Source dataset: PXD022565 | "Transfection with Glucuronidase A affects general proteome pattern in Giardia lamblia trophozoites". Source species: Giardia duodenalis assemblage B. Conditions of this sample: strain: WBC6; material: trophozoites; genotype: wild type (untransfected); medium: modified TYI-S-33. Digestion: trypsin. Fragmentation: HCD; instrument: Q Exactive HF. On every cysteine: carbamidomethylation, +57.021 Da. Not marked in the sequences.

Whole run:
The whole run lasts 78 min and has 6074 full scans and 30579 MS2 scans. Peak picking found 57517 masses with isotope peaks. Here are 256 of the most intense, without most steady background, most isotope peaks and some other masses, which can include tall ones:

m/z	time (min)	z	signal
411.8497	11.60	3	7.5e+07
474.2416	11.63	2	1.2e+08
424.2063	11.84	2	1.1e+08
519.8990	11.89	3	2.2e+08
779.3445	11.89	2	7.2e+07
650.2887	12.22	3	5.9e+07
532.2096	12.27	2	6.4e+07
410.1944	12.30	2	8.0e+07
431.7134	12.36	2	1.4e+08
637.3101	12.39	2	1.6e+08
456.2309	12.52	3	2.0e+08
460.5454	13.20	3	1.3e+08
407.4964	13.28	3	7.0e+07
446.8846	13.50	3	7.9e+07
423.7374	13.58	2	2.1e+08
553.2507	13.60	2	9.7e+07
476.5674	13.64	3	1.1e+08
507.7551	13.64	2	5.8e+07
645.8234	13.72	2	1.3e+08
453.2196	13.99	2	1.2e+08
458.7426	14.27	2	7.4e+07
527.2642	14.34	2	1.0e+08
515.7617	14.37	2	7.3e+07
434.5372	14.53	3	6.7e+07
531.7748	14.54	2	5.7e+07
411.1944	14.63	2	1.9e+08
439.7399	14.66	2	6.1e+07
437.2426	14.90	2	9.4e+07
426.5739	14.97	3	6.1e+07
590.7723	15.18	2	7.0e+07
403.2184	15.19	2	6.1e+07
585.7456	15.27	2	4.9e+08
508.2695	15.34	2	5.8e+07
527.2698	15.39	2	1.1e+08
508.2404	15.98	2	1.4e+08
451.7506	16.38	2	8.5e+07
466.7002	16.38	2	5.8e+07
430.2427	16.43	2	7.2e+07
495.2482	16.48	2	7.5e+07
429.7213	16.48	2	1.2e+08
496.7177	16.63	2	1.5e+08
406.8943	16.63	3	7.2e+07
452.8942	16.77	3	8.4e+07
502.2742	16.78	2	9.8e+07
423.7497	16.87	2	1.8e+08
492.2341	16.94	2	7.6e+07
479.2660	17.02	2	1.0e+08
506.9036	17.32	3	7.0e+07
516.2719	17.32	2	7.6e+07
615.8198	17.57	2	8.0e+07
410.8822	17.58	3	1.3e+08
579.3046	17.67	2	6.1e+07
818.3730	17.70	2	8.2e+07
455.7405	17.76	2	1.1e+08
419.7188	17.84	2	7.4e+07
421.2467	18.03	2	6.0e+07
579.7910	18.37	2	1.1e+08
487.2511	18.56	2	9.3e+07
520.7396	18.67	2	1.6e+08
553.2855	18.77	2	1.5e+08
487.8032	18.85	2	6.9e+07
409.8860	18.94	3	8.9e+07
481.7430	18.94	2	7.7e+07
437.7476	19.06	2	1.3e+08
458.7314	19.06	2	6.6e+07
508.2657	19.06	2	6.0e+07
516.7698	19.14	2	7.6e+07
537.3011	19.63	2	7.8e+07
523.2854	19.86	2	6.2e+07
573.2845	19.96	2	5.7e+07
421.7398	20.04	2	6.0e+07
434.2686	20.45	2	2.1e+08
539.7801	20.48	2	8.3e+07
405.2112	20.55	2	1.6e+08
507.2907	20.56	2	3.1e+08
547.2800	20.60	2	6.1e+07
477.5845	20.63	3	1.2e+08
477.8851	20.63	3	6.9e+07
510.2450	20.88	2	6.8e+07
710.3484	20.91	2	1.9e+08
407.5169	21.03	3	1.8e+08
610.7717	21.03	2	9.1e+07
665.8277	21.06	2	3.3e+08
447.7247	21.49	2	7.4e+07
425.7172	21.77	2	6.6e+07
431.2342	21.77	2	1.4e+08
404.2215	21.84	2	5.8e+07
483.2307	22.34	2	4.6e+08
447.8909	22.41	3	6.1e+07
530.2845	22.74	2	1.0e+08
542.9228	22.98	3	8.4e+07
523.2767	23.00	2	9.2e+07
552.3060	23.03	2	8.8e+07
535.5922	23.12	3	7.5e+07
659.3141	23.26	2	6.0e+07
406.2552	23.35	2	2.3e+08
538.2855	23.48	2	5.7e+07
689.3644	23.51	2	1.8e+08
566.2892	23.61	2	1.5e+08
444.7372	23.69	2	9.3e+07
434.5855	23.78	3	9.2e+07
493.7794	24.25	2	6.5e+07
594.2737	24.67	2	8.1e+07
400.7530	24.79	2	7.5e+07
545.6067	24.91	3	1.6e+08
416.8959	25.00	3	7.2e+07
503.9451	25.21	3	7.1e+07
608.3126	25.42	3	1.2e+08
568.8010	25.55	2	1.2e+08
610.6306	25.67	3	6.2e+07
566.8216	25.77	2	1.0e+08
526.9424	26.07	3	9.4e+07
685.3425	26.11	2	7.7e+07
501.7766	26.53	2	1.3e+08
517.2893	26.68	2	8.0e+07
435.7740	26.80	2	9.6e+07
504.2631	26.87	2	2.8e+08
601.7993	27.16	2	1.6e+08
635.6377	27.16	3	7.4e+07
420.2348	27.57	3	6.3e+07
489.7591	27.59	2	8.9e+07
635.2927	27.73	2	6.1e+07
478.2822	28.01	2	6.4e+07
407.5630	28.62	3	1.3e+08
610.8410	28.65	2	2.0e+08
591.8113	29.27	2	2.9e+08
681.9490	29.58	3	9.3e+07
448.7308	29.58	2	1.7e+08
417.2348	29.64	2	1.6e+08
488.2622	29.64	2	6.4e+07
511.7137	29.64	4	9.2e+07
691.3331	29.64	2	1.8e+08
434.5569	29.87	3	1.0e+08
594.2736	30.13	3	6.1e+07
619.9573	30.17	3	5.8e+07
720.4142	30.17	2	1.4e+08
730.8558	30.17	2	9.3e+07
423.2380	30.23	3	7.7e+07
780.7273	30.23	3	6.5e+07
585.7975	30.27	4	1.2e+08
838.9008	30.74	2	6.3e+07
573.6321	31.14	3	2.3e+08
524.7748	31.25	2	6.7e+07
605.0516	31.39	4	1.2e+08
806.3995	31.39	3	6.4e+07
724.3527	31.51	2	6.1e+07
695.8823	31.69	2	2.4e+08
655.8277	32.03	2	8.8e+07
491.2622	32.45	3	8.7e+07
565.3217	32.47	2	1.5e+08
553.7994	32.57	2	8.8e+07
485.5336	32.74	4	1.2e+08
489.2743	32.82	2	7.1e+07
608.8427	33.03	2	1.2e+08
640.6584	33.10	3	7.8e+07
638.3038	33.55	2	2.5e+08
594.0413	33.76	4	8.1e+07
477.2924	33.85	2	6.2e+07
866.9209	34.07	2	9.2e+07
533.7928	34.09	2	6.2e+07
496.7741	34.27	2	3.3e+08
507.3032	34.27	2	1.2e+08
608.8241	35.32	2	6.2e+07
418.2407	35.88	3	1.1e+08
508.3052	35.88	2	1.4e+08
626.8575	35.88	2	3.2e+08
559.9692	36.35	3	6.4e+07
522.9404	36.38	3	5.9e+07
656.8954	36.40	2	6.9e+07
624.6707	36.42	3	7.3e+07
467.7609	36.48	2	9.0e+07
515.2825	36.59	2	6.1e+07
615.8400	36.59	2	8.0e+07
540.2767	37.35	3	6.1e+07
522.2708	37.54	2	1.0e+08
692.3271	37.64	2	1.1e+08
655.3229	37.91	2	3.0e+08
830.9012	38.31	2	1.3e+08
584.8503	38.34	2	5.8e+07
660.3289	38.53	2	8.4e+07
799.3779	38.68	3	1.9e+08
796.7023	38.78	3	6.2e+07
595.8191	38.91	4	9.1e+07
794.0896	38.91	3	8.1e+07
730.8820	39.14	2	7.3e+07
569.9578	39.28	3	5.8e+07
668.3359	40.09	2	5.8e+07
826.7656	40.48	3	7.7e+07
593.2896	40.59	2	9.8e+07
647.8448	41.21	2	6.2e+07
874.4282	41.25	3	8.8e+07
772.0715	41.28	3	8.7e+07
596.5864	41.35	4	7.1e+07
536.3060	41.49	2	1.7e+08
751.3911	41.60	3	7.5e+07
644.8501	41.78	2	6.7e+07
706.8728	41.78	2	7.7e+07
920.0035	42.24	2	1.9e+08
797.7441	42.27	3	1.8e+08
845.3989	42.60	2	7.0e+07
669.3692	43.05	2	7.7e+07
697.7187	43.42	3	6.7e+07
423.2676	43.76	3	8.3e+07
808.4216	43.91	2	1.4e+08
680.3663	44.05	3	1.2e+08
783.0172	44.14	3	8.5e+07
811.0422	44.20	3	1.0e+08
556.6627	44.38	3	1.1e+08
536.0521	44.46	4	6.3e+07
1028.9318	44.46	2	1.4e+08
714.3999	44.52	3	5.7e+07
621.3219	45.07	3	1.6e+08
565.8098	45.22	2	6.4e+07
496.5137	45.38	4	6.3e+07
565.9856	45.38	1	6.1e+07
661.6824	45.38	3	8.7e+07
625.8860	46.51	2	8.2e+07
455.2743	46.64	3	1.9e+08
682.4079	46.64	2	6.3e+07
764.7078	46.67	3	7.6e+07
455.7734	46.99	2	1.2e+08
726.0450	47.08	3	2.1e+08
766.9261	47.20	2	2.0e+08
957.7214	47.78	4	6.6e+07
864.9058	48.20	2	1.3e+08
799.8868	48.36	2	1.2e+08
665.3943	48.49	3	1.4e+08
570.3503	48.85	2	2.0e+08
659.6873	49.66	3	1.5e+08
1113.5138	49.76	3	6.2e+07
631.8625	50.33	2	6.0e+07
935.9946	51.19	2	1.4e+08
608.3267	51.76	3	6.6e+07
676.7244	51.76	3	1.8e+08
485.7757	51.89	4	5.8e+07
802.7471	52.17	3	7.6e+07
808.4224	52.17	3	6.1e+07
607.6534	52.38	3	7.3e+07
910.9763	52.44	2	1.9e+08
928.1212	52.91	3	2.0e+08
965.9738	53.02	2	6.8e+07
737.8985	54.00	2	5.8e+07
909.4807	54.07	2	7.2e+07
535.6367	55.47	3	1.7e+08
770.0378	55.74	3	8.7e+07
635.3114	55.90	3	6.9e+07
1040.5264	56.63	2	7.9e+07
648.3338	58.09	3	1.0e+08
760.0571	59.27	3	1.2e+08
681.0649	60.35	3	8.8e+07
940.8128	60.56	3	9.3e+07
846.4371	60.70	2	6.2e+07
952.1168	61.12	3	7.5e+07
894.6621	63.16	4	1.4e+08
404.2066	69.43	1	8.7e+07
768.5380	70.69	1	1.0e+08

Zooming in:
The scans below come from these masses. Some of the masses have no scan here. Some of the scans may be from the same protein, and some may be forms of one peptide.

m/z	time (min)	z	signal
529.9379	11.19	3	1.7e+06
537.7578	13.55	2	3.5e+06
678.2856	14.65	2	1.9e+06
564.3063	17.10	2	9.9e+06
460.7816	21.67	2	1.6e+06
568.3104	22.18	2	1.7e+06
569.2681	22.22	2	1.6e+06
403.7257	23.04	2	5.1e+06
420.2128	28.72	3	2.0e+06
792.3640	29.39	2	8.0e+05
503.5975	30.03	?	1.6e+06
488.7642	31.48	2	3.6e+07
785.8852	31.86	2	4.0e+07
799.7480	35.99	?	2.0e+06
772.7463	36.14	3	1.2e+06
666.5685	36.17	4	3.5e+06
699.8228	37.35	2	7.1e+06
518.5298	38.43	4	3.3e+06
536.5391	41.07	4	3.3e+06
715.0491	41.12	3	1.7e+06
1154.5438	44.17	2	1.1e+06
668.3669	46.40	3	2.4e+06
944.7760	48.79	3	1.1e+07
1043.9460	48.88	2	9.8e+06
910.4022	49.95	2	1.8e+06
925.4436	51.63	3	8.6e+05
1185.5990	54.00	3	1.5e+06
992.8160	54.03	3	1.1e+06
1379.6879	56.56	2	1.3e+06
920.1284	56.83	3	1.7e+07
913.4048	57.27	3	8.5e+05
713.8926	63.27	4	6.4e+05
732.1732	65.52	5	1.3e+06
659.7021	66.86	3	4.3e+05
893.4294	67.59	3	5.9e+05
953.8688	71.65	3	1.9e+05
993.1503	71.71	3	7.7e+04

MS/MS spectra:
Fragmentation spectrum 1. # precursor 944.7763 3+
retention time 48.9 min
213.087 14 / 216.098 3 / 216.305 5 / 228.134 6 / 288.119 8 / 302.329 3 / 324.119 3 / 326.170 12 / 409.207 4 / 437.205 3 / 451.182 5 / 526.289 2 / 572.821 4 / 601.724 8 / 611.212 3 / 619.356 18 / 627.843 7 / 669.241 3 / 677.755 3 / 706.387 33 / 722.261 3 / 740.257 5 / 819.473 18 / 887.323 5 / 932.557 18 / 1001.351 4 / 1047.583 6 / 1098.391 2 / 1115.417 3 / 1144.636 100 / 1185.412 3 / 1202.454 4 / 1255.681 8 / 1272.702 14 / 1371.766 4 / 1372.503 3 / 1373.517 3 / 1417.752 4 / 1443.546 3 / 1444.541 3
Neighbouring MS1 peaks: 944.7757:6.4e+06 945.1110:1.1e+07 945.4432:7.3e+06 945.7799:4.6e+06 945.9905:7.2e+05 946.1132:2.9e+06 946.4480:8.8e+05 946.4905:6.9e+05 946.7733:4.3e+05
Annotated peaks:
619.356  y5
706.387  y6
819.473  y7
932.557  y8
1047.583  y9
1144.636  y10
572.821  y10++
1272.702  y11
1371.766  y12
288.119  b3
451.182  b4
611.212  b5
740.257  b6
887.323  b7
1115.417  b9
627.843  y11-H2O++
1098.391  b9-NH3
1185.412  b10-NH3
1372.503  b12-H2O
1443.546  b13-H2O
1444.541  b13-NH3
213.087  internal-PD
228.134  internal-VQ
326.170  internal-PDL
526.289  internal-PDLLS
1373.517  b12-H2O M+1
Sequences that fit:
#1 TGEYCEFNNSSTAVQPDLLSPYLAR - very strong, 99%

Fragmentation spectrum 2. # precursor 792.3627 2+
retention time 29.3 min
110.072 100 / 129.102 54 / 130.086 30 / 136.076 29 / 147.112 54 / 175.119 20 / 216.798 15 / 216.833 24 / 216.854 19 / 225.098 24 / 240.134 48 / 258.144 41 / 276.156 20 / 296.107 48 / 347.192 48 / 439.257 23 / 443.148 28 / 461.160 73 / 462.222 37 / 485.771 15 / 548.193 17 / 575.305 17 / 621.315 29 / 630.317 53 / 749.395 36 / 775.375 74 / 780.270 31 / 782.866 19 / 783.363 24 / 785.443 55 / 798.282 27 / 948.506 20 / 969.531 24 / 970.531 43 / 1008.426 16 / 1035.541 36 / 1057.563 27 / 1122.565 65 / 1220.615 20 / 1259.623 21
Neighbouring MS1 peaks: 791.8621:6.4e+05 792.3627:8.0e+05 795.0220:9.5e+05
Annotated peaks:
147.112  y1
276.156  y2
347.192  y3
462.222  y4
575.305  y5
785.443  y7
948.506  y8
1035.541  y9
1122.565  y10
1259.623  y11
630.317  y11++
461.160  b3
548.193  b4
798.282  b6
1008.426  b8
129.102  y1-H2O
130.086  y1-NH3
258.144  y2-H2O
621.315  y11-H2O++
443.148  b3-H2O
780.270  b6-H2O
296.107  a2
782.866  prec-H2O++
783.363  prec-NH3++
225.098  internal-HS
439.257  internal-PLLD
110.072  H immonium
136.076  Y immonium
Sequences that fit:
#1 CYHSSYPLLDAEK selected as M+1 - very strong, 99%

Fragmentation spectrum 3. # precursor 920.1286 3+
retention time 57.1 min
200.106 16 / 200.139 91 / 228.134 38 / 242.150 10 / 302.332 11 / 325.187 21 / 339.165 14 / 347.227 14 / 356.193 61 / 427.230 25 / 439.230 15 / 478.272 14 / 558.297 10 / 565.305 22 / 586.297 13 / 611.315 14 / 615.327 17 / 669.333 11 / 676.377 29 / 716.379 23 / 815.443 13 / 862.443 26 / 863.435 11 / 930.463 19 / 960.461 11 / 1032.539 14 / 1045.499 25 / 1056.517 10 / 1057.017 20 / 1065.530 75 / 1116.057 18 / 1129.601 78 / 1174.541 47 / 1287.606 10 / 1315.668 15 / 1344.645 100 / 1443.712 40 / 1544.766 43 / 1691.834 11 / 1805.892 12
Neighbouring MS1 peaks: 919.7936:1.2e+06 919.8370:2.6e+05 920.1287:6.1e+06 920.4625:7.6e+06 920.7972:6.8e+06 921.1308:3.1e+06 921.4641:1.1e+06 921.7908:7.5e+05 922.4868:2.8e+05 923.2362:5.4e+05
Annotated peaks:
347.227  y3
478.272  y4
615.327  y5
716.379  y6
815.443  y7
930.463  y8
1045.499  y9
1174.541  y10
1344.645  y12
1443.712  y13
1544.766  y14
1691.834  y15
1805.892  y16
960.461  y17++
1065.530  y19++
1116.057  y20++
228.134  b2
356.193  b3
427.230  b4
1315.668  b12
1056.517  y19-H2O++
1057.017  y19-NH3++
339.165  b3-NH3
611.315  b6-H2O
200.139  a2
242.150  internal-LQ
325.187  internal-PLN
439.230  internal-PLNN
586.297  internal-PLNNF
Sequences that fit:
#1 NLQATTPLNNFTVGIEDDVTHMSLK - very strong, 99%

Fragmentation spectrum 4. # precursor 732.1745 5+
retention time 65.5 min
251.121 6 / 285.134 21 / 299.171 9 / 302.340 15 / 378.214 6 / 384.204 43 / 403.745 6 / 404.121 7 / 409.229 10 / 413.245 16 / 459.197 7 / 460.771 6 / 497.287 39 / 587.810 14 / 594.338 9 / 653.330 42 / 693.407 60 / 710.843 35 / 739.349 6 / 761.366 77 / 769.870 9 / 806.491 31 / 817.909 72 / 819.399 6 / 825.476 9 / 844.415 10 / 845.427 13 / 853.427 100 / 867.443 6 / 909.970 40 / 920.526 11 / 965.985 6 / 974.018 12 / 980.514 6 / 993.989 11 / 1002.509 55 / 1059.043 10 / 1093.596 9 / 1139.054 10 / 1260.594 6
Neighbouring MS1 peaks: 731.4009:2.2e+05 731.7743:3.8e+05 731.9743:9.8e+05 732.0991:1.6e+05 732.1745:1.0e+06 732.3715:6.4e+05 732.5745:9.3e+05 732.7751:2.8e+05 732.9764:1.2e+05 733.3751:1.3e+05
Annotated peaks:
409.229  y3
825.476  y6
413.245  y6++
587.810  y9++
653.330  y10++
710.843  y11++
761.366  y12++
817.909  y13++
853.427  y14++
909.970  y15++
1002.509  y17++
1059.043  y18++
1139.054  y19++
1260.594  y21++
285.134  b2
384.204  b3
497.287  b4
594.338  b5
693.407  b6
806.491  b7
403.745  b7++
920.526  b8
460.771  b8++
769.870  b13++
844.415  y14-H2O++
993.989  y17-NH3++
299.171  internal-IGQ
404.121  internal-DQC
Sequences that fit:
#1 FHVLPVINSQDQCIGQIALTDMFSDFLRPHR selected as M+2 - very strong, 98%

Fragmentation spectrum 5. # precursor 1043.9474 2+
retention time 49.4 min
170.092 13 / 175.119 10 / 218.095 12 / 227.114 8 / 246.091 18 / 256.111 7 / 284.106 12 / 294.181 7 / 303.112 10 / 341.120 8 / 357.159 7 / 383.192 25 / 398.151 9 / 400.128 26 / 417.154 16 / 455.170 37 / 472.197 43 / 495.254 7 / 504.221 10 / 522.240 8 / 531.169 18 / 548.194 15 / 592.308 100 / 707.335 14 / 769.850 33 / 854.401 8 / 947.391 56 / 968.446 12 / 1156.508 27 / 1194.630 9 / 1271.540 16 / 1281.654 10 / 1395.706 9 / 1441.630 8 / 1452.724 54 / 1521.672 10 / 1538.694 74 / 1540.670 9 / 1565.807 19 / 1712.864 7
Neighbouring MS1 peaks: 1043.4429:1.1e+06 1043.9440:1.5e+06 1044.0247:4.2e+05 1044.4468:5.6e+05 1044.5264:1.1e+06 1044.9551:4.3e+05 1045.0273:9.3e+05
Annotated peaks: none
Sequences that fit: no peptide assigned
Some peaks fit a peptide that may have been co-isolated: NMGGGMPGLDGMNFDPSNFK (2+), giving b2 246.091, y2 294.181, b3 303.112, b5 417.154, y4 495.254, b6 548.194, y5 592.308, y6 707.335, y7 854.401, y8 968.446, y10 1156.508, y11 1271.540, y14 1538.694

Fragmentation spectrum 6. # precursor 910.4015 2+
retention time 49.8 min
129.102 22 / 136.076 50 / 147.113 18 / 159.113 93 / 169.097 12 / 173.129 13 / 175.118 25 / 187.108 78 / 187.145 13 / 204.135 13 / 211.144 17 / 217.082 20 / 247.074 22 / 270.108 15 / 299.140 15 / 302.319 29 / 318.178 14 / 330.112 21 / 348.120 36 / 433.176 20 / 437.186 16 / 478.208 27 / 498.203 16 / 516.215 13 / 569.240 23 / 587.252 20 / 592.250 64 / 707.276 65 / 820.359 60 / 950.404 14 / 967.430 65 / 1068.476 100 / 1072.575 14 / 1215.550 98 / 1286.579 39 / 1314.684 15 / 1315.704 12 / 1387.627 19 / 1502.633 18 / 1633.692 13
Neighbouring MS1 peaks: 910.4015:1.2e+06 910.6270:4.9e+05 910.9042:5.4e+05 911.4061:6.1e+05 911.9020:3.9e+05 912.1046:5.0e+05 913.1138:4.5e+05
Annotated peaks:
147.113  y1
204.135  y2
318.178  y3
478.208  y4
592.250  y5
707.276  y6
820.359  y7
967.430  y8
1068.476  y9
1215.550  y10
1286.579  y11
1387.627  y12
1633.692  y14
187.108  b2
433.176  b4
1502.633  b13
129.102  y1-H2O
950.404  y8-NH3
169.097  b2-H2O
516.215  b5-H2O
587.252  b6-H2O
159.113  a2
217.082  internal-DT
247.074  internal-MD
330.112  internal-MDT-H2O
348.120  internal-MDT
Sequences that fit:
#1 SVMDTAFTFLDNCNGK - very strong, 99%

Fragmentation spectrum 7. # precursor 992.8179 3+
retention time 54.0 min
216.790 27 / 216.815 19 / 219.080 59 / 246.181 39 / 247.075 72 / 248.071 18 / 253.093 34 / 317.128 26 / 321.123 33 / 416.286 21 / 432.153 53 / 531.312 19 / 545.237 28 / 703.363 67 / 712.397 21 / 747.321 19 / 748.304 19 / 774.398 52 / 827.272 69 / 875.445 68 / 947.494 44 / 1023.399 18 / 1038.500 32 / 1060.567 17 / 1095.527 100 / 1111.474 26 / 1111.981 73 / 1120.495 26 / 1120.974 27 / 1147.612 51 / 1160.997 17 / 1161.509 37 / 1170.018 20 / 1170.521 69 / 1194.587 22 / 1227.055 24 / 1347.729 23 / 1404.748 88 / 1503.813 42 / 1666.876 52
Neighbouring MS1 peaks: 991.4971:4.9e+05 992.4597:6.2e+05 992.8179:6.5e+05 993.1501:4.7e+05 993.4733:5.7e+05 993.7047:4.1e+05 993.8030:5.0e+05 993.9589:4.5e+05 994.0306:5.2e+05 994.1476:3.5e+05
Annotated peaks:
947.494  y9
1060.567  y10
1147.612  y11
1347.729  y13
1404.748  y14
1503.813  y15
1666.876  y16
247.075  b2
432.153  b4
545.237  b5
747.321  b7
219.080  a2
317.128  internal-MGQ
Sequences that fit:
#1 DMGQIAMAYDNVYVGSISLGYSHTAAIK selected as M+1 - strong, 90%

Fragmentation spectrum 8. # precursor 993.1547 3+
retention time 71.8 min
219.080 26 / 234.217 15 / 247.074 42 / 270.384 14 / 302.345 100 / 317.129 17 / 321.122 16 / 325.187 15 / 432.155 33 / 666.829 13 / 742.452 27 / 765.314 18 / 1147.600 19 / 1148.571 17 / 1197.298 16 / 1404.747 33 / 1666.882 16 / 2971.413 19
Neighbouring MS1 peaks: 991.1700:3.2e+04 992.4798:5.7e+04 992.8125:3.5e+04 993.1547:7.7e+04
Annotated peaks:
1147.600  y11
1404.747  y14
1666.882  y16
247.074  b2
432.155  b4
219.080  a2
317.129  internal-MGQ
Sequences that fit:
#1 DMGQIAMAYDNVYVGSISLGYSHTAAIK selected as M+2 - weak, 60%
#2 another sequence or form - weak, 40%

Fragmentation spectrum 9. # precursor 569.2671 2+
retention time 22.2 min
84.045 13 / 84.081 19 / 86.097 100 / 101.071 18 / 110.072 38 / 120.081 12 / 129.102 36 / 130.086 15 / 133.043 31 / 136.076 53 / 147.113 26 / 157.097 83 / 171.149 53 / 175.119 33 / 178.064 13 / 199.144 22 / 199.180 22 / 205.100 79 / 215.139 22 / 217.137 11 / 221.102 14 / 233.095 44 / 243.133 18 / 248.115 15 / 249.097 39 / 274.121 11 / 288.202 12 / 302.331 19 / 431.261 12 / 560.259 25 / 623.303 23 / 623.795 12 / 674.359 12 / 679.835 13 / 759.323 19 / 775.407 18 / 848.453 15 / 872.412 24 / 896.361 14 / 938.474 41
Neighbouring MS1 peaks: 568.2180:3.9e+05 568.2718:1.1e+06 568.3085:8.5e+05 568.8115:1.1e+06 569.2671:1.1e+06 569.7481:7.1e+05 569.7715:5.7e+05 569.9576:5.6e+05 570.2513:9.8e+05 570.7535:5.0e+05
Annotated peaks:
175.119  y1
759.323  y5
872.412  y6
248.115  b2-H2O
249.097  b2-NH3
101.071  a1
560.259  prec-H2O++
84.045  Q-NH3 immonium
86.097  L/I immonium
110.072  H immonium
120.081  F immonium
133.043  C(cam) immonium
136.076  Y immonium
Sequences that fit:
#1 QHLNYFCR - strong, 90%

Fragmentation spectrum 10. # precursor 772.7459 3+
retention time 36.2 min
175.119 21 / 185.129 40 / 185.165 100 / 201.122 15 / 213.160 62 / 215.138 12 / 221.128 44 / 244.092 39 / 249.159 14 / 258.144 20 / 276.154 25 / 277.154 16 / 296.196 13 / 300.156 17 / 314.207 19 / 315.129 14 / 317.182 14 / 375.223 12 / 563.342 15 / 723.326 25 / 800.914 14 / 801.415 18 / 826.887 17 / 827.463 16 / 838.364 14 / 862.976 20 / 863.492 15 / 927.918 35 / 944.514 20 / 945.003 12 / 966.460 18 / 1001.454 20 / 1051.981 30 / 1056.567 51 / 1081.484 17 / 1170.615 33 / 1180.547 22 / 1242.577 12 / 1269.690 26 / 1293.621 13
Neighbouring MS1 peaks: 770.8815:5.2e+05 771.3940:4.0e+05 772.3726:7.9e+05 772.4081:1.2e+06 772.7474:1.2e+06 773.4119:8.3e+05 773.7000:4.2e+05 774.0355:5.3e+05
Annotated peaks:
276.154  y2
375.223  y3
1056.567  y10
1170.615  y11
1269.690  y12
827.463  y16++
862.976  y17++
944.514  y18++
185.129  b2
300.156  b3
258.144  y2-H2O
315.129  internal-ADQ
Sequences that fit:
#1 LADQYATALVVNPADKQAAVEK selected as M+1 - strong, 90%

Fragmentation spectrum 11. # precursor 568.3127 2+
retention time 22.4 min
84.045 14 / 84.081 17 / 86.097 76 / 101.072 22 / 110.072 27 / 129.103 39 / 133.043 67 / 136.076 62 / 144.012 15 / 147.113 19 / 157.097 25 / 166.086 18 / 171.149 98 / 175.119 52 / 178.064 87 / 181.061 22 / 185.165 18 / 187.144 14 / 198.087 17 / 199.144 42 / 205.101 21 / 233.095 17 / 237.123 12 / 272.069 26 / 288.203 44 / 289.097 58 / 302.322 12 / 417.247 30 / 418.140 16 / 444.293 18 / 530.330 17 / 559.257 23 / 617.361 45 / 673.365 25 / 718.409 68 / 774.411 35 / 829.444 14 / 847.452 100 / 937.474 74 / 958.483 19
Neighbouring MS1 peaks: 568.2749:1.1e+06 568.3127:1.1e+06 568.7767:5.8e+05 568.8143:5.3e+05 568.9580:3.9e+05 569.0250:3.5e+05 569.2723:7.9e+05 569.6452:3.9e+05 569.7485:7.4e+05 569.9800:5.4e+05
Annotated peaks:
175.119  y1
444.293  y4
673.365  y6
774.411  y7
937.474  y8
199.144  b2
171.149  a2
136.076  Y immonium
Sequences that fit:
#1 VVYTNDAVVR - strong, 90%

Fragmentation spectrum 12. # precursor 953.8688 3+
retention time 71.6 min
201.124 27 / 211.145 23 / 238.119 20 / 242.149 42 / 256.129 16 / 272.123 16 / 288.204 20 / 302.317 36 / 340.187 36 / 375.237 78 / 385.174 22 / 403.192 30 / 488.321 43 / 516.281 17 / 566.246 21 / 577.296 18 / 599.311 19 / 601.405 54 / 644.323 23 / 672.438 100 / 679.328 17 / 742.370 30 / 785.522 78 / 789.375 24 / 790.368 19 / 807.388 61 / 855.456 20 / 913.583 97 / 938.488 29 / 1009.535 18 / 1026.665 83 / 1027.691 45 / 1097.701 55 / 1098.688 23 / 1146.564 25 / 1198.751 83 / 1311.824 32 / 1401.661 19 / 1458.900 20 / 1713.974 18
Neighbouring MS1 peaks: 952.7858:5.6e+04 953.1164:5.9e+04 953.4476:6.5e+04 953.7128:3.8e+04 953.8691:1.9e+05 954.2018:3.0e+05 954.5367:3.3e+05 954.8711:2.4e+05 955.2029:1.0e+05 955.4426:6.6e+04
Annotated peaks:
288.204  y2
375.237  y3
488.321  y4
601.405  y5
672.438  y6
785.522  y7
913.583  y8
1026.665  y9
1097.701  y10
1198.751  y11
1311.824  y12
1458.900  y13
242.149  b2
644.323  b6
807.388  b7
1146.564  b10
789.375  b7-H2O
790.368  b7-NH3
201.124  internal-SL
211.145  internal-PI
238.119  internal-PSA-H2O
256.129  internal-PSA
340.187  internal-PIE
385.174  internal-EPSA
516.281  internal-PSAFL
Sequences that fit:
#1 LQSDSLYPIEPSAFLTAIQIALLSLR - very strong, 99%

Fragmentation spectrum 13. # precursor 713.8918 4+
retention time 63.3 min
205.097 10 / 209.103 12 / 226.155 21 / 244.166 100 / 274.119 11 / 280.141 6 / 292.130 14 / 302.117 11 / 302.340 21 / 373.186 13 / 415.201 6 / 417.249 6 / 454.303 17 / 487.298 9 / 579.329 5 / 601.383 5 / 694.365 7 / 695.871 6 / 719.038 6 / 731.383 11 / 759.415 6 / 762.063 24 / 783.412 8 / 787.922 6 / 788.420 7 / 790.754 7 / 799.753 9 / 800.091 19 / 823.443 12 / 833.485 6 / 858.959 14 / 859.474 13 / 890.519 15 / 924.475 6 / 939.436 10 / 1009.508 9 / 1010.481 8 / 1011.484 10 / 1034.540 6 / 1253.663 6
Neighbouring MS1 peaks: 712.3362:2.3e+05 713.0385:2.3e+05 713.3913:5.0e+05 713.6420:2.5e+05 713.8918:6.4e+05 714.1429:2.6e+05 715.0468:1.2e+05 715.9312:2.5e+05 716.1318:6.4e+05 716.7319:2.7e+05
Annotated peaks:
244.166  y2
454.303  y4
833.485  y7
417.249  y7++
890.519  y8
759.415  y22+++
205.097  b2
292.130  b3
783.412  b8
1253.663  b13
695.871  b14++
731.383  b15++
787.922  b16++
823.443  b17++
858.959  b18++
924.475  b19++
719.038  b22+++
762.063  b23+++
799.753  b24+++
226.155  y2-H2O
274.119  b3-H2O
373.186  b4-H2O
694.365  b7-H2O
209.103  internal-AH
280.141  internal-AHA
788.420  b16++ M+1
800.091  b24+++ M+1
Sequences that fit:
#1 GFSVLAHAVSLGNHALAAMIGHEIPIPK selected as M+2 - very strong, 99%

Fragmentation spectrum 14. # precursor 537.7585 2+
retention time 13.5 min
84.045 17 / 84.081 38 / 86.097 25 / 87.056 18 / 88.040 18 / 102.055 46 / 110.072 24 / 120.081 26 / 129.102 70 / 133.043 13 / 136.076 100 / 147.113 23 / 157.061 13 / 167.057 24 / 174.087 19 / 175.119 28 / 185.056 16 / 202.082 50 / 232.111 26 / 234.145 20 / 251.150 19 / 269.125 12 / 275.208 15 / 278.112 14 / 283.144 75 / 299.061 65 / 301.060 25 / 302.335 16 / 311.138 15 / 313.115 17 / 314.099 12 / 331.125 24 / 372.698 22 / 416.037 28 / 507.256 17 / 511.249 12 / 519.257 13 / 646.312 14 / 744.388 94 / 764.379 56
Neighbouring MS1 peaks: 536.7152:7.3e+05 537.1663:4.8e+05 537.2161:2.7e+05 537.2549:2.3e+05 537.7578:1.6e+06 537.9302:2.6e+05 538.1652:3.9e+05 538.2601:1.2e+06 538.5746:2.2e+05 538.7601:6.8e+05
Annotated peaks:
147.113  y1
234.145  y2
744.388  y7
372.698  y7++
202.082  b2
331.125  b3
129.102  y1-H2O
185.056  b2-NH3
313.115  b3-H2O
314.099  b3-NH3
87.056  a1
174.087  a2
269.125  internal-PGN
511.249  internal-PGNIE
84.045  E-H2O immonium
84.081  K-NH3 immonium
86.097  L/I immonium
102.055  E immonium
Sequences that fit:
#1 NSEPGNIESK - strong, 90%

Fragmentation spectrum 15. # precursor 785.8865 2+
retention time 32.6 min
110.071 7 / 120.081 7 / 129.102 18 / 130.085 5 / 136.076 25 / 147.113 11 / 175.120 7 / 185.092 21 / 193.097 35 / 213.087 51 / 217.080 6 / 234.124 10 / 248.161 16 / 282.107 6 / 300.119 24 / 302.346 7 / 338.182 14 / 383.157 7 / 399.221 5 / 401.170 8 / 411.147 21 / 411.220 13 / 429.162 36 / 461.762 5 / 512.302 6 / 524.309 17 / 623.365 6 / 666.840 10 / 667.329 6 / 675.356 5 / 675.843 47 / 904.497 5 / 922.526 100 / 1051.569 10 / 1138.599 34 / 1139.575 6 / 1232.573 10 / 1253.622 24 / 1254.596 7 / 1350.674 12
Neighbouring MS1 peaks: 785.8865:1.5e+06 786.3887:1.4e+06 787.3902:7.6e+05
Annotated peaks:
147.113  y1
248.161  y2
411.220  y3
524.309  y4
922.526  y8
461.762  y8++
1051.569  y9
1138.599  y10
1253.622  y11
1350.674  y12
675.843  y12++
129.102  y1-H2O
130.085  y1-NH3
666.840  y12-H2O++
667.329  y12-NH3++
193.097  a2
185.092  internal-PD-CO
213.087  internal-PD
217.080  internal-SE
282.107  internal-PDS-H2O
300.119  internal-PDS
399.221  internal-PTTV
429.162  internal-PDSE
136.076  Y immonium
Sequences that fit:
#1 GYPDSEPTTVLYTK - very strong, 99%

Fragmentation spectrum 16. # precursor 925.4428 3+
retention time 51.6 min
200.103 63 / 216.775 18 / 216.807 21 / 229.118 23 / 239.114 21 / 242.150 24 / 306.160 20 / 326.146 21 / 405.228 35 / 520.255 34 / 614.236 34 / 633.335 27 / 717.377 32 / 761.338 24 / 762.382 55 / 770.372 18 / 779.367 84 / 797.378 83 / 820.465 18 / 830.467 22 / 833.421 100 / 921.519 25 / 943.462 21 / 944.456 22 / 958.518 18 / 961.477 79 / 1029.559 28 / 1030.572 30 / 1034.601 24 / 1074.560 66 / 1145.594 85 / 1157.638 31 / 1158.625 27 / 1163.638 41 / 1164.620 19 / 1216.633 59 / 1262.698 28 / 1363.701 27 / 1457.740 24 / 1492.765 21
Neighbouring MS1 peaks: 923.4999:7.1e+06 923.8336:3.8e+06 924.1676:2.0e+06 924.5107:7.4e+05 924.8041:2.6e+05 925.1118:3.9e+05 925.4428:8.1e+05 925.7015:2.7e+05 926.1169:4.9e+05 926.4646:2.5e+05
Annotated peaks:
306.160  y2
405.228  y3
520.255  y4
633.335  y5
762.382  y6
833.421  y7
961.477  y8
1074.560  y9
1145.594  y10
1216.633  y11
1363.701  y12
239.114  b2
326.146  b3
797.378  b8
943.462  y8-H2O
944.456  y8-NH3
779.367  b8-H2O
200.103  internal-QA
229.118  internal-LD
242.150  internal-LQ
Sequences that fit:
#1 THSPSSSIPDGSEQFAALQAELDVMR selected as M+1 - very strong, 98%

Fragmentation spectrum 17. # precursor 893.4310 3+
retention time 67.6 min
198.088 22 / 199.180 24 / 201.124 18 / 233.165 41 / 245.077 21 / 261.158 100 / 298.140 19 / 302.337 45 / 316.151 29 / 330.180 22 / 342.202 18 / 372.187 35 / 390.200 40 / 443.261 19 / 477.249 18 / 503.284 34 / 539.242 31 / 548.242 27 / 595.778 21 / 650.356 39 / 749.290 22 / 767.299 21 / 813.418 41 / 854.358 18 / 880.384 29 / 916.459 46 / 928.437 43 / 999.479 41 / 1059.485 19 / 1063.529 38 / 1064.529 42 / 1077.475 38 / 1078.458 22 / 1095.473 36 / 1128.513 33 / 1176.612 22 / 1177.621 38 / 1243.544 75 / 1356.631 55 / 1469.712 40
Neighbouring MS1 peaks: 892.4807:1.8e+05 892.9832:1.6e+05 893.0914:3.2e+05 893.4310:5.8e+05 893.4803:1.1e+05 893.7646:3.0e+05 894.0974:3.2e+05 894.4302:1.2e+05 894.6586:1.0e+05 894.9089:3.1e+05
Annotated peaks:
261.158  y2
390.200  y3
503.284  y4
650.356  y5
813.418  y6
928.437  y7
999.479  y8
1128.513  y9
1243.544  y10
1356.631  y11
1469.712  y12
767.299  b7
880.384  b8
1095.473  b10
372.187  y3-H2O
749.290  b7-H2O
1077.475  b10-H2O
1078.458  b10-NH3
245.077  internal-DE
342.202  internal-IID
Sequences that fit:
#1 ATFDCTAINTIIIDEADYFIENK selected as M+1 - very strong, 99%

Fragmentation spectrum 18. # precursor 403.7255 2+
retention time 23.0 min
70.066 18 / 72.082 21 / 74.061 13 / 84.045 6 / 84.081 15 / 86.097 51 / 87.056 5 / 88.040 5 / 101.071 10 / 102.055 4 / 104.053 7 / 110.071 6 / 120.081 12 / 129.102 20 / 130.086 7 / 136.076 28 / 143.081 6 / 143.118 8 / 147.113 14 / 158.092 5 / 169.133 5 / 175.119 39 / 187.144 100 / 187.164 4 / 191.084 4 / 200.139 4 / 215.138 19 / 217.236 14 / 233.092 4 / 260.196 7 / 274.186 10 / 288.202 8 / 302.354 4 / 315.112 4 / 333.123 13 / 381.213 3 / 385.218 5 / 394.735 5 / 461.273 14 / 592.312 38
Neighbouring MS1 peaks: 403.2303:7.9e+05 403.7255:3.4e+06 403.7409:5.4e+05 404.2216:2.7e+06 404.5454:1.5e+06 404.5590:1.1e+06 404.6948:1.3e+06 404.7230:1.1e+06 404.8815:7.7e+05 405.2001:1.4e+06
Annotated peaks:
147.113  y1
260.196  y2
461.273  y4
592.312  y5
215.138  b2
129.102  y1-H2O
130.086  y1-NH3
74.061  a1
187.144  a2
315.112  internal-MSN-H2O
333.123  internal-MSN
84.081  K-NH3 immonium
86.097  L/I immonium
87.056  N immonium
104.053  M immonium
Sequences that fit:
#1 TLMSNLK - very strong, 98%

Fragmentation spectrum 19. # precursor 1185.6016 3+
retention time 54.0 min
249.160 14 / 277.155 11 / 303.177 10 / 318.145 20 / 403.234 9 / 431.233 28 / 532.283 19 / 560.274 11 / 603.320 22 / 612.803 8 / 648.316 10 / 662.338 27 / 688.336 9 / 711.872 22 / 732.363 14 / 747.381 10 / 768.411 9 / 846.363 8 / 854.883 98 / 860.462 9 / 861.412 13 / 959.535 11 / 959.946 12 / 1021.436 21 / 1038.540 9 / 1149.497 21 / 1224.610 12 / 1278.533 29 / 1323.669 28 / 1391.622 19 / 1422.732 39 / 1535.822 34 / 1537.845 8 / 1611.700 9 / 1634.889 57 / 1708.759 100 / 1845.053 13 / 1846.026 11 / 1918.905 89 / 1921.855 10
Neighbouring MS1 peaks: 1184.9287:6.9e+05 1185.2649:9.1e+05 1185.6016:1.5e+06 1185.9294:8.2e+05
Annotated peaks:
303.177  y2
431.233  y3
532.283  y4
603.320  y5
732.363  y6
861.412  y7
1021.436  y8
1149.497  y9
1278.533  y10
1391.622  y11
1611.700  y13
1708.759  y14
854.883  y14++
1918.905  y16
959.946  y16++
277.155  b2
1038.540  b9
1224.610  b11
612.803  b11++
1323.669  b12
662.338  b12++
1422.732  b13
711.872  b13++
1535.822  b14
768.411  b14++
1634.889  b15
846.363  y14-NH3++
249.160  a2
318.145  internal-PGY
560.274  internal-PGYLE
Sequences that fit:
#1 YLTALNPHQADVVLVPIPGYLEQCEEATQQR selected as M+2 - very strong, 99%

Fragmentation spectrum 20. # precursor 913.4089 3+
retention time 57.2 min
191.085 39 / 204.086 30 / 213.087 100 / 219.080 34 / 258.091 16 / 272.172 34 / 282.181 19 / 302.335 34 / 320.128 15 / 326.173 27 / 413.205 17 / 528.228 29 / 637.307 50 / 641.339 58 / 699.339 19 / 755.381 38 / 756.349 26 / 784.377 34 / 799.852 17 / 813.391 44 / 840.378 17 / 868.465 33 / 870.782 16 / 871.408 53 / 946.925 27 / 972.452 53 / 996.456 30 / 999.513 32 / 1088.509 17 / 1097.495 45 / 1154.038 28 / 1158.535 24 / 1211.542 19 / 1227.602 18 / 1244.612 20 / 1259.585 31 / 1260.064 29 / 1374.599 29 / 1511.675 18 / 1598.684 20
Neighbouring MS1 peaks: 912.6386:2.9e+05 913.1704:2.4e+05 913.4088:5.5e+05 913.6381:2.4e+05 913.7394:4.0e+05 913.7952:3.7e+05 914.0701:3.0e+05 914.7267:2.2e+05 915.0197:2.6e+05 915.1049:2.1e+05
Annotated peaks:
637.307  y6
784.377  y7
871.408  y8
972.452  y9
1158.535  y10
1259.585  y11
1374.599  y12
1511.675  y13
756.349  y13++
1598.684  y14
799.852  y14++
946.925  y16++
996.456  y17++
1097.495  y19++
1154.038  y20++
1211.542  y21++
1260.064  y22++
840.378  y22+++
219.080  b2
191.085  a2
213.087  internal-PD
326.173  internal-PDL
413.205  internal-SPDL
528.228  internal-PDLSD
Sequences that fit:
#1 MSPDLSDVFFSHDTWTSFGSGFNR selected as M+1 - very strong, 99%

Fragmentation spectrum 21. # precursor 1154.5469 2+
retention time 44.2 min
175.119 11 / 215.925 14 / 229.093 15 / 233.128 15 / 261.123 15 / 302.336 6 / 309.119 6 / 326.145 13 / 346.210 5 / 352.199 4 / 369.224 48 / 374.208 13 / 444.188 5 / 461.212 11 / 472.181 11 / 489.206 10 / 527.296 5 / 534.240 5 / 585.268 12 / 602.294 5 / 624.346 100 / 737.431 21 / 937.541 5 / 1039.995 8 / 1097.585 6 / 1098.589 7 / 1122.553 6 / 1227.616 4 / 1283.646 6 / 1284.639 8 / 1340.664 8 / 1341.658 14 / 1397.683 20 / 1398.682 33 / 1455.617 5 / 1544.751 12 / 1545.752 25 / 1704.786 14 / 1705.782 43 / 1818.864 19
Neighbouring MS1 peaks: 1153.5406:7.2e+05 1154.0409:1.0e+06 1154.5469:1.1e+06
Annotated peaks:
175.119  y1
369.224  y3
527.296  y5
624.346  y6
737.431  y7
937.541  y9
1097.585  y10
1283.646  y12
1340.664  y13
1397.683  y14
1544.751  y15
1704.786  y16
229.093  b2
326.145  b3
489.206  b4
602.294  b5
352.199  y3-NH3
309.119  b3-NH3
472.181  b4-NH3
585.268  b5-NH3
461.212  a4
233.128  internal-PY-CO
261.123  internal-PY
374.208  internal-PYL
534.240  internal-PYLC
1098.589  y10 M+1
1341.658  y13 M+1
1398.682  y14 M+1
1545.752  y15 M+1
1705.782  y16 M+1
Sequences that fit:
#1 NNPYLCFGGGECTVLPGTPPR selected as M+2 - very strong, 99%

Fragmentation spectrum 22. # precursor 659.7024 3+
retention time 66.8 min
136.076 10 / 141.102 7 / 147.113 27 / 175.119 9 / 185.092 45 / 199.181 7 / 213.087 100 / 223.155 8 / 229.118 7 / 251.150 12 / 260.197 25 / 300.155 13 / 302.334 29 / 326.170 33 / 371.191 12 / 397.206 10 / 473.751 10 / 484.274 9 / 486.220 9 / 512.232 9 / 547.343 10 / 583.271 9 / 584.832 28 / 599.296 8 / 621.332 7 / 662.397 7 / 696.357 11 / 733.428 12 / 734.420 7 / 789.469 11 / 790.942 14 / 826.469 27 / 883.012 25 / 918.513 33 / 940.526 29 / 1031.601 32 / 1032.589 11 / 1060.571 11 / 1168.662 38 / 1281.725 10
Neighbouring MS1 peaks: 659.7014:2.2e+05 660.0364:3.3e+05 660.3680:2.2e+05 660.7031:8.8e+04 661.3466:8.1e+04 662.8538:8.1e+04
Annotated peaks:
147.113  y1
260.197  y2
547.343  y5
789.469  y7
918.513  y8
1031.601  y9
1168.662  y10
584.832  y10++
1281.725  y11
733.428  y13++
790.942  y14++
826.469  y15++
883.012  y16++
940.526  y17++
213.087  b2
326.170  b3
397.206  b4
512.232  b5
583.271  b6
696.357  b7
473.751  b9++
185.092  a2
223.155  internal-IH-CO
229.118  internal-DL
251.150  internal-IH
300.155  internal-DLA
371.191  internal-LADA
Sequences that fit:
#1 PDLADALIHIEEISSILK - very strong, 99%

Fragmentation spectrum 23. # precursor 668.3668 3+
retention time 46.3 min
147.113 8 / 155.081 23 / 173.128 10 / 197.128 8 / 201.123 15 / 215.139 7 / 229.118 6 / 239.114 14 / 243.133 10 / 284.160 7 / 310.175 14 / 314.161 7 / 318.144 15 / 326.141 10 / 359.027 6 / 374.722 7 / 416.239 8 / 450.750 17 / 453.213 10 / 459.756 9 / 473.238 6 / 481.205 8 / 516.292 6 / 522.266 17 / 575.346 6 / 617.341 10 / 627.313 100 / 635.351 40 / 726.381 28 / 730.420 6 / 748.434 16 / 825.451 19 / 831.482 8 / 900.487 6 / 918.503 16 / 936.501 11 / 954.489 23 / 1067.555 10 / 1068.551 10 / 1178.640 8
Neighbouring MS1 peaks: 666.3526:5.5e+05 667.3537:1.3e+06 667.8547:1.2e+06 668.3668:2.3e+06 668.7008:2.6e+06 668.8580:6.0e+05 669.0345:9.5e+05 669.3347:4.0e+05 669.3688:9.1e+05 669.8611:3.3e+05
Annotated peaks:
147.113  y1
310.175  y2
473.238  y3
627.313  y5
314.161  y5++
726.381  y6
825.451  y7
954.489  y8
239.114  b2
326.141  b3
522.266  b5
635.351  b6
748.434  b7
374.722  b7++
1178.640  b11
617.341  b6-H2O
730.420  b7-H2O
416.239  b8-H2O++
918.503  b9-H2O
459.756  b9-H2O++
516.292  b10-H2O++
155.081  internal-PG
173.128  internal-SL-CO
197.128  internal-PV
201.123  internal-SL
215.139  internal-LT
229.118  internal-EV
243.133  internal-LE
284.160  internal-SPV
318.144  internal-PGY
481.205  internal-PGYY
Sequences that fit:
#1 THSPVILTSLEVVPGYYK - very strong, 99%

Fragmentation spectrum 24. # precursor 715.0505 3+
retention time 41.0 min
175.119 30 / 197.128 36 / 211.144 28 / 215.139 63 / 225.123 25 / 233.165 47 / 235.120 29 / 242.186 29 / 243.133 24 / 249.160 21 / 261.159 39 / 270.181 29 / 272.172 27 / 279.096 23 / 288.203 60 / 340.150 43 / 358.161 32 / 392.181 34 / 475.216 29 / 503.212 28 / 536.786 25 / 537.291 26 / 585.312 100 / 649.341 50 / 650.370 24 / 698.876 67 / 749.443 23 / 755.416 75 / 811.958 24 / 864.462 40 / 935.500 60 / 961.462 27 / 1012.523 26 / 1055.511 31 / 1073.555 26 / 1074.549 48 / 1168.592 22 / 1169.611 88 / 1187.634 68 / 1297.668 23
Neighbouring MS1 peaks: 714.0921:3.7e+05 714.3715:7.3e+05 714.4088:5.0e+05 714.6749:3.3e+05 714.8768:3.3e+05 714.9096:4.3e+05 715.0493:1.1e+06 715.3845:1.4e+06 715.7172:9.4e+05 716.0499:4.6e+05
Annotated peaks:
175.119  y1
272.172  y2
537.291  y5
650.370  y6
749.443  y7
864.462  y8
935.500  y9
536.786  y10++
1169.611  y11
585.312  y11++
1297.668  y13
649.341  y13++
698.876  y14++
755.416  y15++
811.958  y16++
243.133  b2
358.161  b3
225.123  b2-H2O
340.150  b3-H2O
503.212  b4-H2O
215.139  a2
235.120  internal-PH
270.181  internal-IVG
279.096  internal-DY
392.181  internal-LDY
Sequences that fit:
#1 ELDYIIVGAPHADVLAGHPR - very strong, 99%

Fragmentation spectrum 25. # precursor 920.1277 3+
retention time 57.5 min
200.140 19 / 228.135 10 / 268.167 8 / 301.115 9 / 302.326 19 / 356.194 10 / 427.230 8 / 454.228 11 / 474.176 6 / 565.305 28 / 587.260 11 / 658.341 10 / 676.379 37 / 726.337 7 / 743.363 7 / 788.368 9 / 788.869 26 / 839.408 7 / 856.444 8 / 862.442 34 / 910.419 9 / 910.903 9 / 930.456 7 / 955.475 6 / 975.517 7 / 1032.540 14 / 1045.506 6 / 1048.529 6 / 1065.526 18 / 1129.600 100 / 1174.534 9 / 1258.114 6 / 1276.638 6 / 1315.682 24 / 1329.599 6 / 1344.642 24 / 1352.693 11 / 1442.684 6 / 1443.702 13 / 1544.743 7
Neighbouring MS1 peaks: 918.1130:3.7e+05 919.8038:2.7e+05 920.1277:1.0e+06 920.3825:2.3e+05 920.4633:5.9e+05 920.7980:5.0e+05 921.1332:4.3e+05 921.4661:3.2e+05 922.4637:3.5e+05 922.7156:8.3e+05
The same precursor as scan 3 and at about the same time. The peaks in common include scan 3's b12, y8, y9, y10, y12, y13, y14 and y19++.
Annotated peaks:
930.456  y8
1045.506  y9
1174.534  y10
1344.642  y12
1443.702  y13
1544.743  y14
1065.526  y19++
228.135  b2
356.194  b3
427.230  b4
1315.682  b12
200.140  a2
Sequences that fit:
#1 NLQATTPLNNFTVGIEDDVTHMSLK - strong, 90%
Apparently also in the isolation window: EGNVTLELGCQQIWPGLGEPVASFR (3+), giving b3 301.115, y6 676.379, b8 856.444, y8 862.442, y9 975.517, y10 1032.540, y11 1129.600, b12 1329.599, b13 1442.684

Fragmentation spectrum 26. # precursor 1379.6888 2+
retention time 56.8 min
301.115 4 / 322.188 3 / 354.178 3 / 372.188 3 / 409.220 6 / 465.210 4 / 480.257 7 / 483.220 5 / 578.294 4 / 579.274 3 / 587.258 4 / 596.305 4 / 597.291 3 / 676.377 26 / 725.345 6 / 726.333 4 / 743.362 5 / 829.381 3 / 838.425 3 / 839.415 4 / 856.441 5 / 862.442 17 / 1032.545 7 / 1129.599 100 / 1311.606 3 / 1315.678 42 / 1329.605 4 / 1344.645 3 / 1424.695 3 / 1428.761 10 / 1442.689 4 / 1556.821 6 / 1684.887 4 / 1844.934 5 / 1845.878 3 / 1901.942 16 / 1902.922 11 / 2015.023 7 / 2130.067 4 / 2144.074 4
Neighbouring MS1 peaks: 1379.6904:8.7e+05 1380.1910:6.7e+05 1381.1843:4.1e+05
Annotated peaks:
322.188  y2
409.220  y3
480.257  y4
676.377  y6
862.442  y8
1032.545  y10
1129.599  y11
1315.678  y12
1428.761  y13
1556.821  y14
1684.887  y15
1844.934  y16
1901.942  y17
2015.023  y18
2144.074  y19
301.115  b3
743.362  b7
856.441  b8
1329.605  b12
1442.689  b13
483.220  b5-H2O
596.305  b6-H2O
597.291  b6-NH3
725.345  b7-H2O
726.333  b7-NH3
838.425  b8-H2O
839.415  b8-NH3
1311.606  b12-H2O
1424.695  b13-H2O
372.188  internal-GNVT
Sequences that fit:
#1 EGNVTLELGCQQIWPGLGEPVASFR selected as M+1 - strong, 90%

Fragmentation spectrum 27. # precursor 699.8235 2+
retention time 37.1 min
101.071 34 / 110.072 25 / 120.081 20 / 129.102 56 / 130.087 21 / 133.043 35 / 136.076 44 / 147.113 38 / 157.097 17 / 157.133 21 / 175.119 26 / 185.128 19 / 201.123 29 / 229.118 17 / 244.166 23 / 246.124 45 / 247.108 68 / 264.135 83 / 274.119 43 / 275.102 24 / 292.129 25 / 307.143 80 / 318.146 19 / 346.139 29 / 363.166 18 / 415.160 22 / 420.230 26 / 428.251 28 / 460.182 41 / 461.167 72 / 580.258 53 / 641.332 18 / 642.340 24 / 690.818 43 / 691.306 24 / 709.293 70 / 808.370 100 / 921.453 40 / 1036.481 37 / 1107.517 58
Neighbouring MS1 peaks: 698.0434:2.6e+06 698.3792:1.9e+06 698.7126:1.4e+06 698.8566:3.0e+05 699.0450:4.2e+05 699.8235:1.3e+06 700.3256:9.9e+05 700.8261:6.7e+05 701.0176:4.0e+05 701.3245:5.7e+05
Annotated peaks:
147.113  y1
307.143  y2
420.230  y3
580.258  y4
808.370  y6
921.453  y7
1036.481  y8
1107.517  y9
292.129  b2
363.166  b3
129.102  y1-H2O
130.087  y1-NH3
274.119  b2-H2O
275.102  b2-NH3
346.139  b3-NH3
460.182  b4-H2O
461.167  b4-NH3
101.071  a1
264.135  a2
690.818  prec-H2O++
691.306  prec-NH3++
201.123  internal-DI-CO
229.118  internal-DI
133.043  C(cam) immonium
136.076  Y immonium
Sequences that fit:
#1 QYADIVECLCK - very strong, 99%

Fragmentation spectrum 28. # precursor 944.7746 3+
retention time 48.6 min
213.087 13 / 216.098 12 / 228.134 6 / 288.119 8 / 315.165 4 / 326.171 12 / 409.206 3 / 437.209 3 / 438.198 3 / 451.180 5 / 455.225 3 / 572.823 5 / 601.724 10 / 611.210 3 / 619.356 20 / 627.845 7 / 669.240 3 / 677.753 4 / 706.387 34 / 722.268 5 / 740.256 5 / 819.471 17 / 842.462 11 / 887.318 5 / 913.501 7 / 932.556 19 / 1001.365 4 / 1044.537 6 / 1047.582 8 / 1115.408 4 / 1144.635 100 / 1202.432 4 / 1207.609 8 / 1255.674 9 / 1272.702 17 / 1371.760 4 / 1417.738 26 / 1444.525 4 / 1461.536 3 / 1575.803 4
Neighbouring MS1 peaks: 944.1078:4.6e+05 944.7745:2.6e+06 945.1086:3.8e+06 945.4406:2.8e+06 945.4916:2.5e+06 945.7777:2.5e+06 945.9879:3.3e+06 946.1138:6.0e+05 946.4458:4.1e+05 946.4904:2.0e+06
Same precursor as scan 1 and at about the same time. Recurring here: that scan's y6, y7, y8, y9, y10, y10++, y11 and y12.
Annotated peaks:
619.356  y5
706.387  y6
819.471  y7
932.556  y8
1047.582  y9
1144.635  y10
572.823  y10++
1272.702  y11
1371.760  y12
288.119  b3
451.180  b4
611.210  b5
740.256  b6
887.318  b7
1001.365  b8
1115.408  b9
1202.432  b10
1255.674  y11-NH3
627.845  y11-H2O++
1444.525  b13-NH3
213.087  internal-PD
228.134  internal-VQ
326.171  internal-PDL
Sequences that fit:
#1 TGEYCEFNNSSTAVQPDLLSPYLAR - very strong, 99%

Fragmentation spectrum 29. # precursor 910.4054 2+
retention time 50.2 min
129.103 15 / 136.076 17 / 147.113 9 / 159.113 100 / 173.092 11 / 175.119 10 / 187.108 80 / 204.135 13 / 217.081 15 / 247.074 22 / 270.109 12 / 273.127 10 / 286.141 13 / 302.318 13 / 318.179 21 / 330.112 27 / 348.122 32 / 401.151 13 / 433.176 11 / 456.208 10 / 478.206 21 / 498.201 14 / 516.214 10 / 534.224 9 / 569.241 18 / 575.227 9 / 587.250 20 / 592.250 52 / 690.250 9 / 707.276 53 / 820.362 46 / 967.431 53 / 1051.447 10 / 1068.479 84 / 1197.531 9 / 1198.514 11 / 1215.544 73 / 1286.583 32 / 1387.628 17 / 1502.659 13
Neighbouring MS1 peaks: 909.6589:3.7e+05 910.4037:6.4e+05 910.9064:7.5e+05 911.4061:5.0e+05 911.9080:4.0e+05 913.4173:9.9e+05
The same precursor as scan 6 and at about the same time. Recurring here: that scan's y5, y6, y7, y8, y9, y10, y11 and y12.
Annotated peaks:
147.113  y1
204.135  y2
318.179  y3
478.206  y4
592.250  y5
707.276  y6
820.362  y7
967.431  y8
1068.479  y9
1215.544  y10
1286.583  y11
1387.628  y12
187.108  b2
433.176  b4
534.224  b5
129.103  y1-H2O
575.227  y5-NH3
690.250  y6-NH3
1051.447  y9-NH3
1197.531  y10-H2O
1198.514  y10-NH3
516.214  b5-H2O
587.250  b6-H2O
159.113  a2
173.092  internal-TA
217.081  internal-DT
247.074  internal-MD
330.112  internal-MDT-H2O
348.122  internal-MDT
Sequences that fit:
#1 SVMDTAFTFLDNCNGK - very strong, 99%

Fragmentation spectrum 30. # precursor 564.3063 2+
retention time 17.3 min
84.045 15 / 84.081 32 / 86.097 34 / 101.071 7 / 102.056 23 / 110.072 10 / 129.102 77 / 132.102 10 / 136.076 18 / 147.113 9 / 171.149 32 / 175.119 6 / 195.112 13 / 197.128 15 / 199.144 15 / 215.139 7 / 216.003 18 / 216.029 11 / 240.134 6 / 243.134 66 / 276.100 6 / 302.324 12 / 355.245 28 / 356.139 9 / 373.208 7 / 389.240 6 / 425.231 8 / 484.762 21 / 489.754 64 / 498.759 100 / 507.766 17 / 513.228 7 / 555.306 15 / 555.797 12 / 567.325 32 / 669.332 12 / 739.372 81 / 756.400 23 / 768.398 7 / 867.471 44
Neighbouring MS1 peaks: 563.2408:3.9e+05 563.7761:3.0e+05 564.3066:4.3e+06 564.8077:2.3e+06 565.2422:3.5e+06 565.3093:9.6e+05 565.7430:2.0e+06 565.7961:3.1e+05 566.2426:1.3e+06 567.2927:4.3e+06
Annotated peaks:
132.102  y1
389.240  y3
199.144  b2
355.245  b3
567.325  b5
739.372  b7
867.471  b8
498.759  b9++
243.134  y2-H2O
425.231  b8-H2O++
489.754  b9-H2O++
171.149  a2
555.306  prec-H2O++
555.797  prec-NH3++
513.228  internal-PDGDK
84.045  E-H2O immonium
84.081  K-NH3 immonium
86.097  L/I immonium
102.056  E immonium
Sequences that fit:
#1 VVRPDGDKEL - very strong, 99%

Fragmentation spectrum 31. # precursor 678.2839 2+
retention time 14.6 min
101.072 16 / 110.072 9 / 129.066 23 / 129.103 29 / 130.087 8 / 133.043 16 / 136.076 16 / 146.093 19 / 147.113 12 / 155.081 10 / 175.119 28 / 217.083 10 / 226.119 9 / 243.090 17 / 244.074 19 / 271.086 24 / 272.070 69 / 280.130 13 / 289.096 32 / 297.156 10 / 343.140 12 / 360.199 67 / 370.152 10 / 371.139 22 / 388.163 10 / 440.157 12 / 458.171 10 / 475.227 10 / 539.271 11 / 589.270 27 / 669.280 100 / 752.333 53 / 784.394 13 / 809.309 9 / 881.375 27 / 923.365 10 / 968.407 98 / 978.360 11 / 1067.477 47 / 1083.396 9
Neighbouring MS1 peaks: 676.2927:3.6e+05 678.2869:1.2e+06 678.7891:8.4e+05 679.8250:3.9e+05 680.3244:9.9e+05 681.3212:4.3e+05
Annotated peaks:
175.119  y1
360.199  y3
475.227  y4
589.270  y5
752.333  y6
881.375  y7
968.407  y8
1067.477  y9
289.096  b2
388.163  b3
271.086  b2-H2O
272.070  b2-NH3
370.152  b3-H2O
371.139  b3-NH3
458.171  b4-NH3
978.360  b8-H2O
101.072  a1
669.280  prec-H2O++
217.083  internal-SE
133.043  C(cam) immonium
136.076  Y immonium
Sequences that fit:
#1 QCVSEYNDGQR - very strong, 99%

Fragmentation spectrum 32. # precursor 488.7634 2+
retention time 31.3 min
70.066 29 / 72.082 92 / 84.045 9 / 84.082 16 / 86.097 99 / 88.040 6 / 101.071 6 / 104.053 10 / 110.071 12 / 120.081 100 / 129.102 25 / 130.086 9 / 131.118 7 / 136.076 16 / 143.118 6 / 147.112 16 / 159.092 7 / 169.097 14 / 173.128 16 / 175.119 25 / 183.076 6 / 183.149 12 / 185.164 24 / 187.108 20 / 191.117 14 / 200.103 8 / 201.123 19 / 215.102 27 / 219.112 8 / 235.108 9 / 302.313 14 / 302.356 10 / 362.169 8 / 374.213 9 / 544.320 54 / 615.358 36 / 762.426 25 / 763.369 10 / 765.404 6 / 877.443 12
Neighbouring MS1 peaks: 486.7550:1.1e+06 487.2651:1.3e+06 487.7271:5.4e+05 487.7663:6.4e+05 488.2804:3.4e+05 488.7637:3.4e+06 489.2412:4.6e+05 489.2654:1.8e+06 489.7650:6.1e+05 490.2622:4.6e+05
Annotated peaks:
175.119  y1
374.213  y3
544.320  y5
615.358  y6
762.426  y7
877.443  y8
215.102  b2
362.169  b3
187.108  a2
191.117  internal-FA-CO
200.103  internal-AQ
219.112  internal-FA
72.082  V immonium
84.045  Q-NH3 immonium
86.097  L/I immonium
88.040  D immonium
101.071  Q immonium
120.081  F immonium
Sequences that fit:
#1 VDFAGLAQR - very strong, 99%

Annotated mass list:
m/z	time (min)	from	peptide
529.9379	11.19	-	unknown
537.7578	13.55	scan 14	NSEPGNIESK
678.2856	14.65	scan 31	QCVSEYNDGQR
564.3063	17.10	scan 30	VVRPDGDKEL
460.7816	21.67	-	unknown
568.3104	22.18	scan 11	VVYTNDAVVR
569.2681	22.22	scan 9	QHLNYFCR
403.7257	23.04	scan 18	TLMSNLK
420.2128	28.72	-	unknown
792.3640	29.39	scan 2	CYHSSYPLLDAEK selected as M+1
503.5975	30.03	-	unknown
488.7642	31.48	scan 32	VDFAGLAQR
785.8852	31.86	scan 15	GYPDSEPTTVLYTK
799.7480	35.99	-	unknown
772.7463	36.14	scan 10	LADQYATALVVNPADKQAAVEK selected as M+1
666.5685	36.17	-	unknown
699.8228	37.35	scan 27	QYADIVECLCK
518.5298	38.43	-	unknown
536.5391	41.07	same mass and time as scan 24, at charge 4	ELDYIIVGAPHADVLAGHPR
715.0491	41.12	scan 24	ELDYIIVGAPHADVLAGHPR
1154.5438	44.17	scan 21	NNPYLCFGGGECTVLPGTPPR selected as M+2
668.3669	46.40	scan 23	THSPVILTSLEVVPGYYK
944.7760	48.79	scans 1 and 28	TGEYCEFNNSSTAVQPDLLSPYLAR
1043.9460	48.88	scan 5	unknown
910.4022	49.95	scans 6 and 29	SVMDTAFTFLDNCNGK
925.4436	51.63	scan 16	THSPSSSIPDGSEQFAALQAELDVMR selected as M+1
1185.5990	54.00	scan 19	YLTALNPHQADVVLVPIPGYLEQCEEATQQR selected as M+2
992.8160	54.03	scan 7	DMGQIAMAYDNVYVGSISLGYSHTAAIK selected as M+1
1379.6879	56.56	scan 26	EGNVTLELGCQQIWPGLGEPVASFR selected as M+1
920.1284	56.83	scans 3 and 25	NLQATTPLNNFTVGIEDDVTHMSLK
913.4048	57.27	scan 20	MSPDLSDVFFSHDTWTSFGSGFNR selected as M+1
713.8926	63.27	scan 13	GFSVLAHAVSLGNHALAAMIGHEIPIPK selected as M+2
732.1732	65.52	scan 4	FHVLPVINSQDQCIGQIALTDMFSDFLRPHR selected as M+2
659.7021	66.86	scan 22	PDLADALIHIEEISSILK
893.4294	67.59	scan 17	ATFDCTAINTIIIDEADYFIENK selected as M+1
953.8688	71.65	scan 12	LQSDSLYPIEPSAFLTAIQIALLSLR
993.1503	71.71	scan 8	DMGQIAMAYDNVYVGSISLGYSHTAAIK selected as M+2 (uncertain)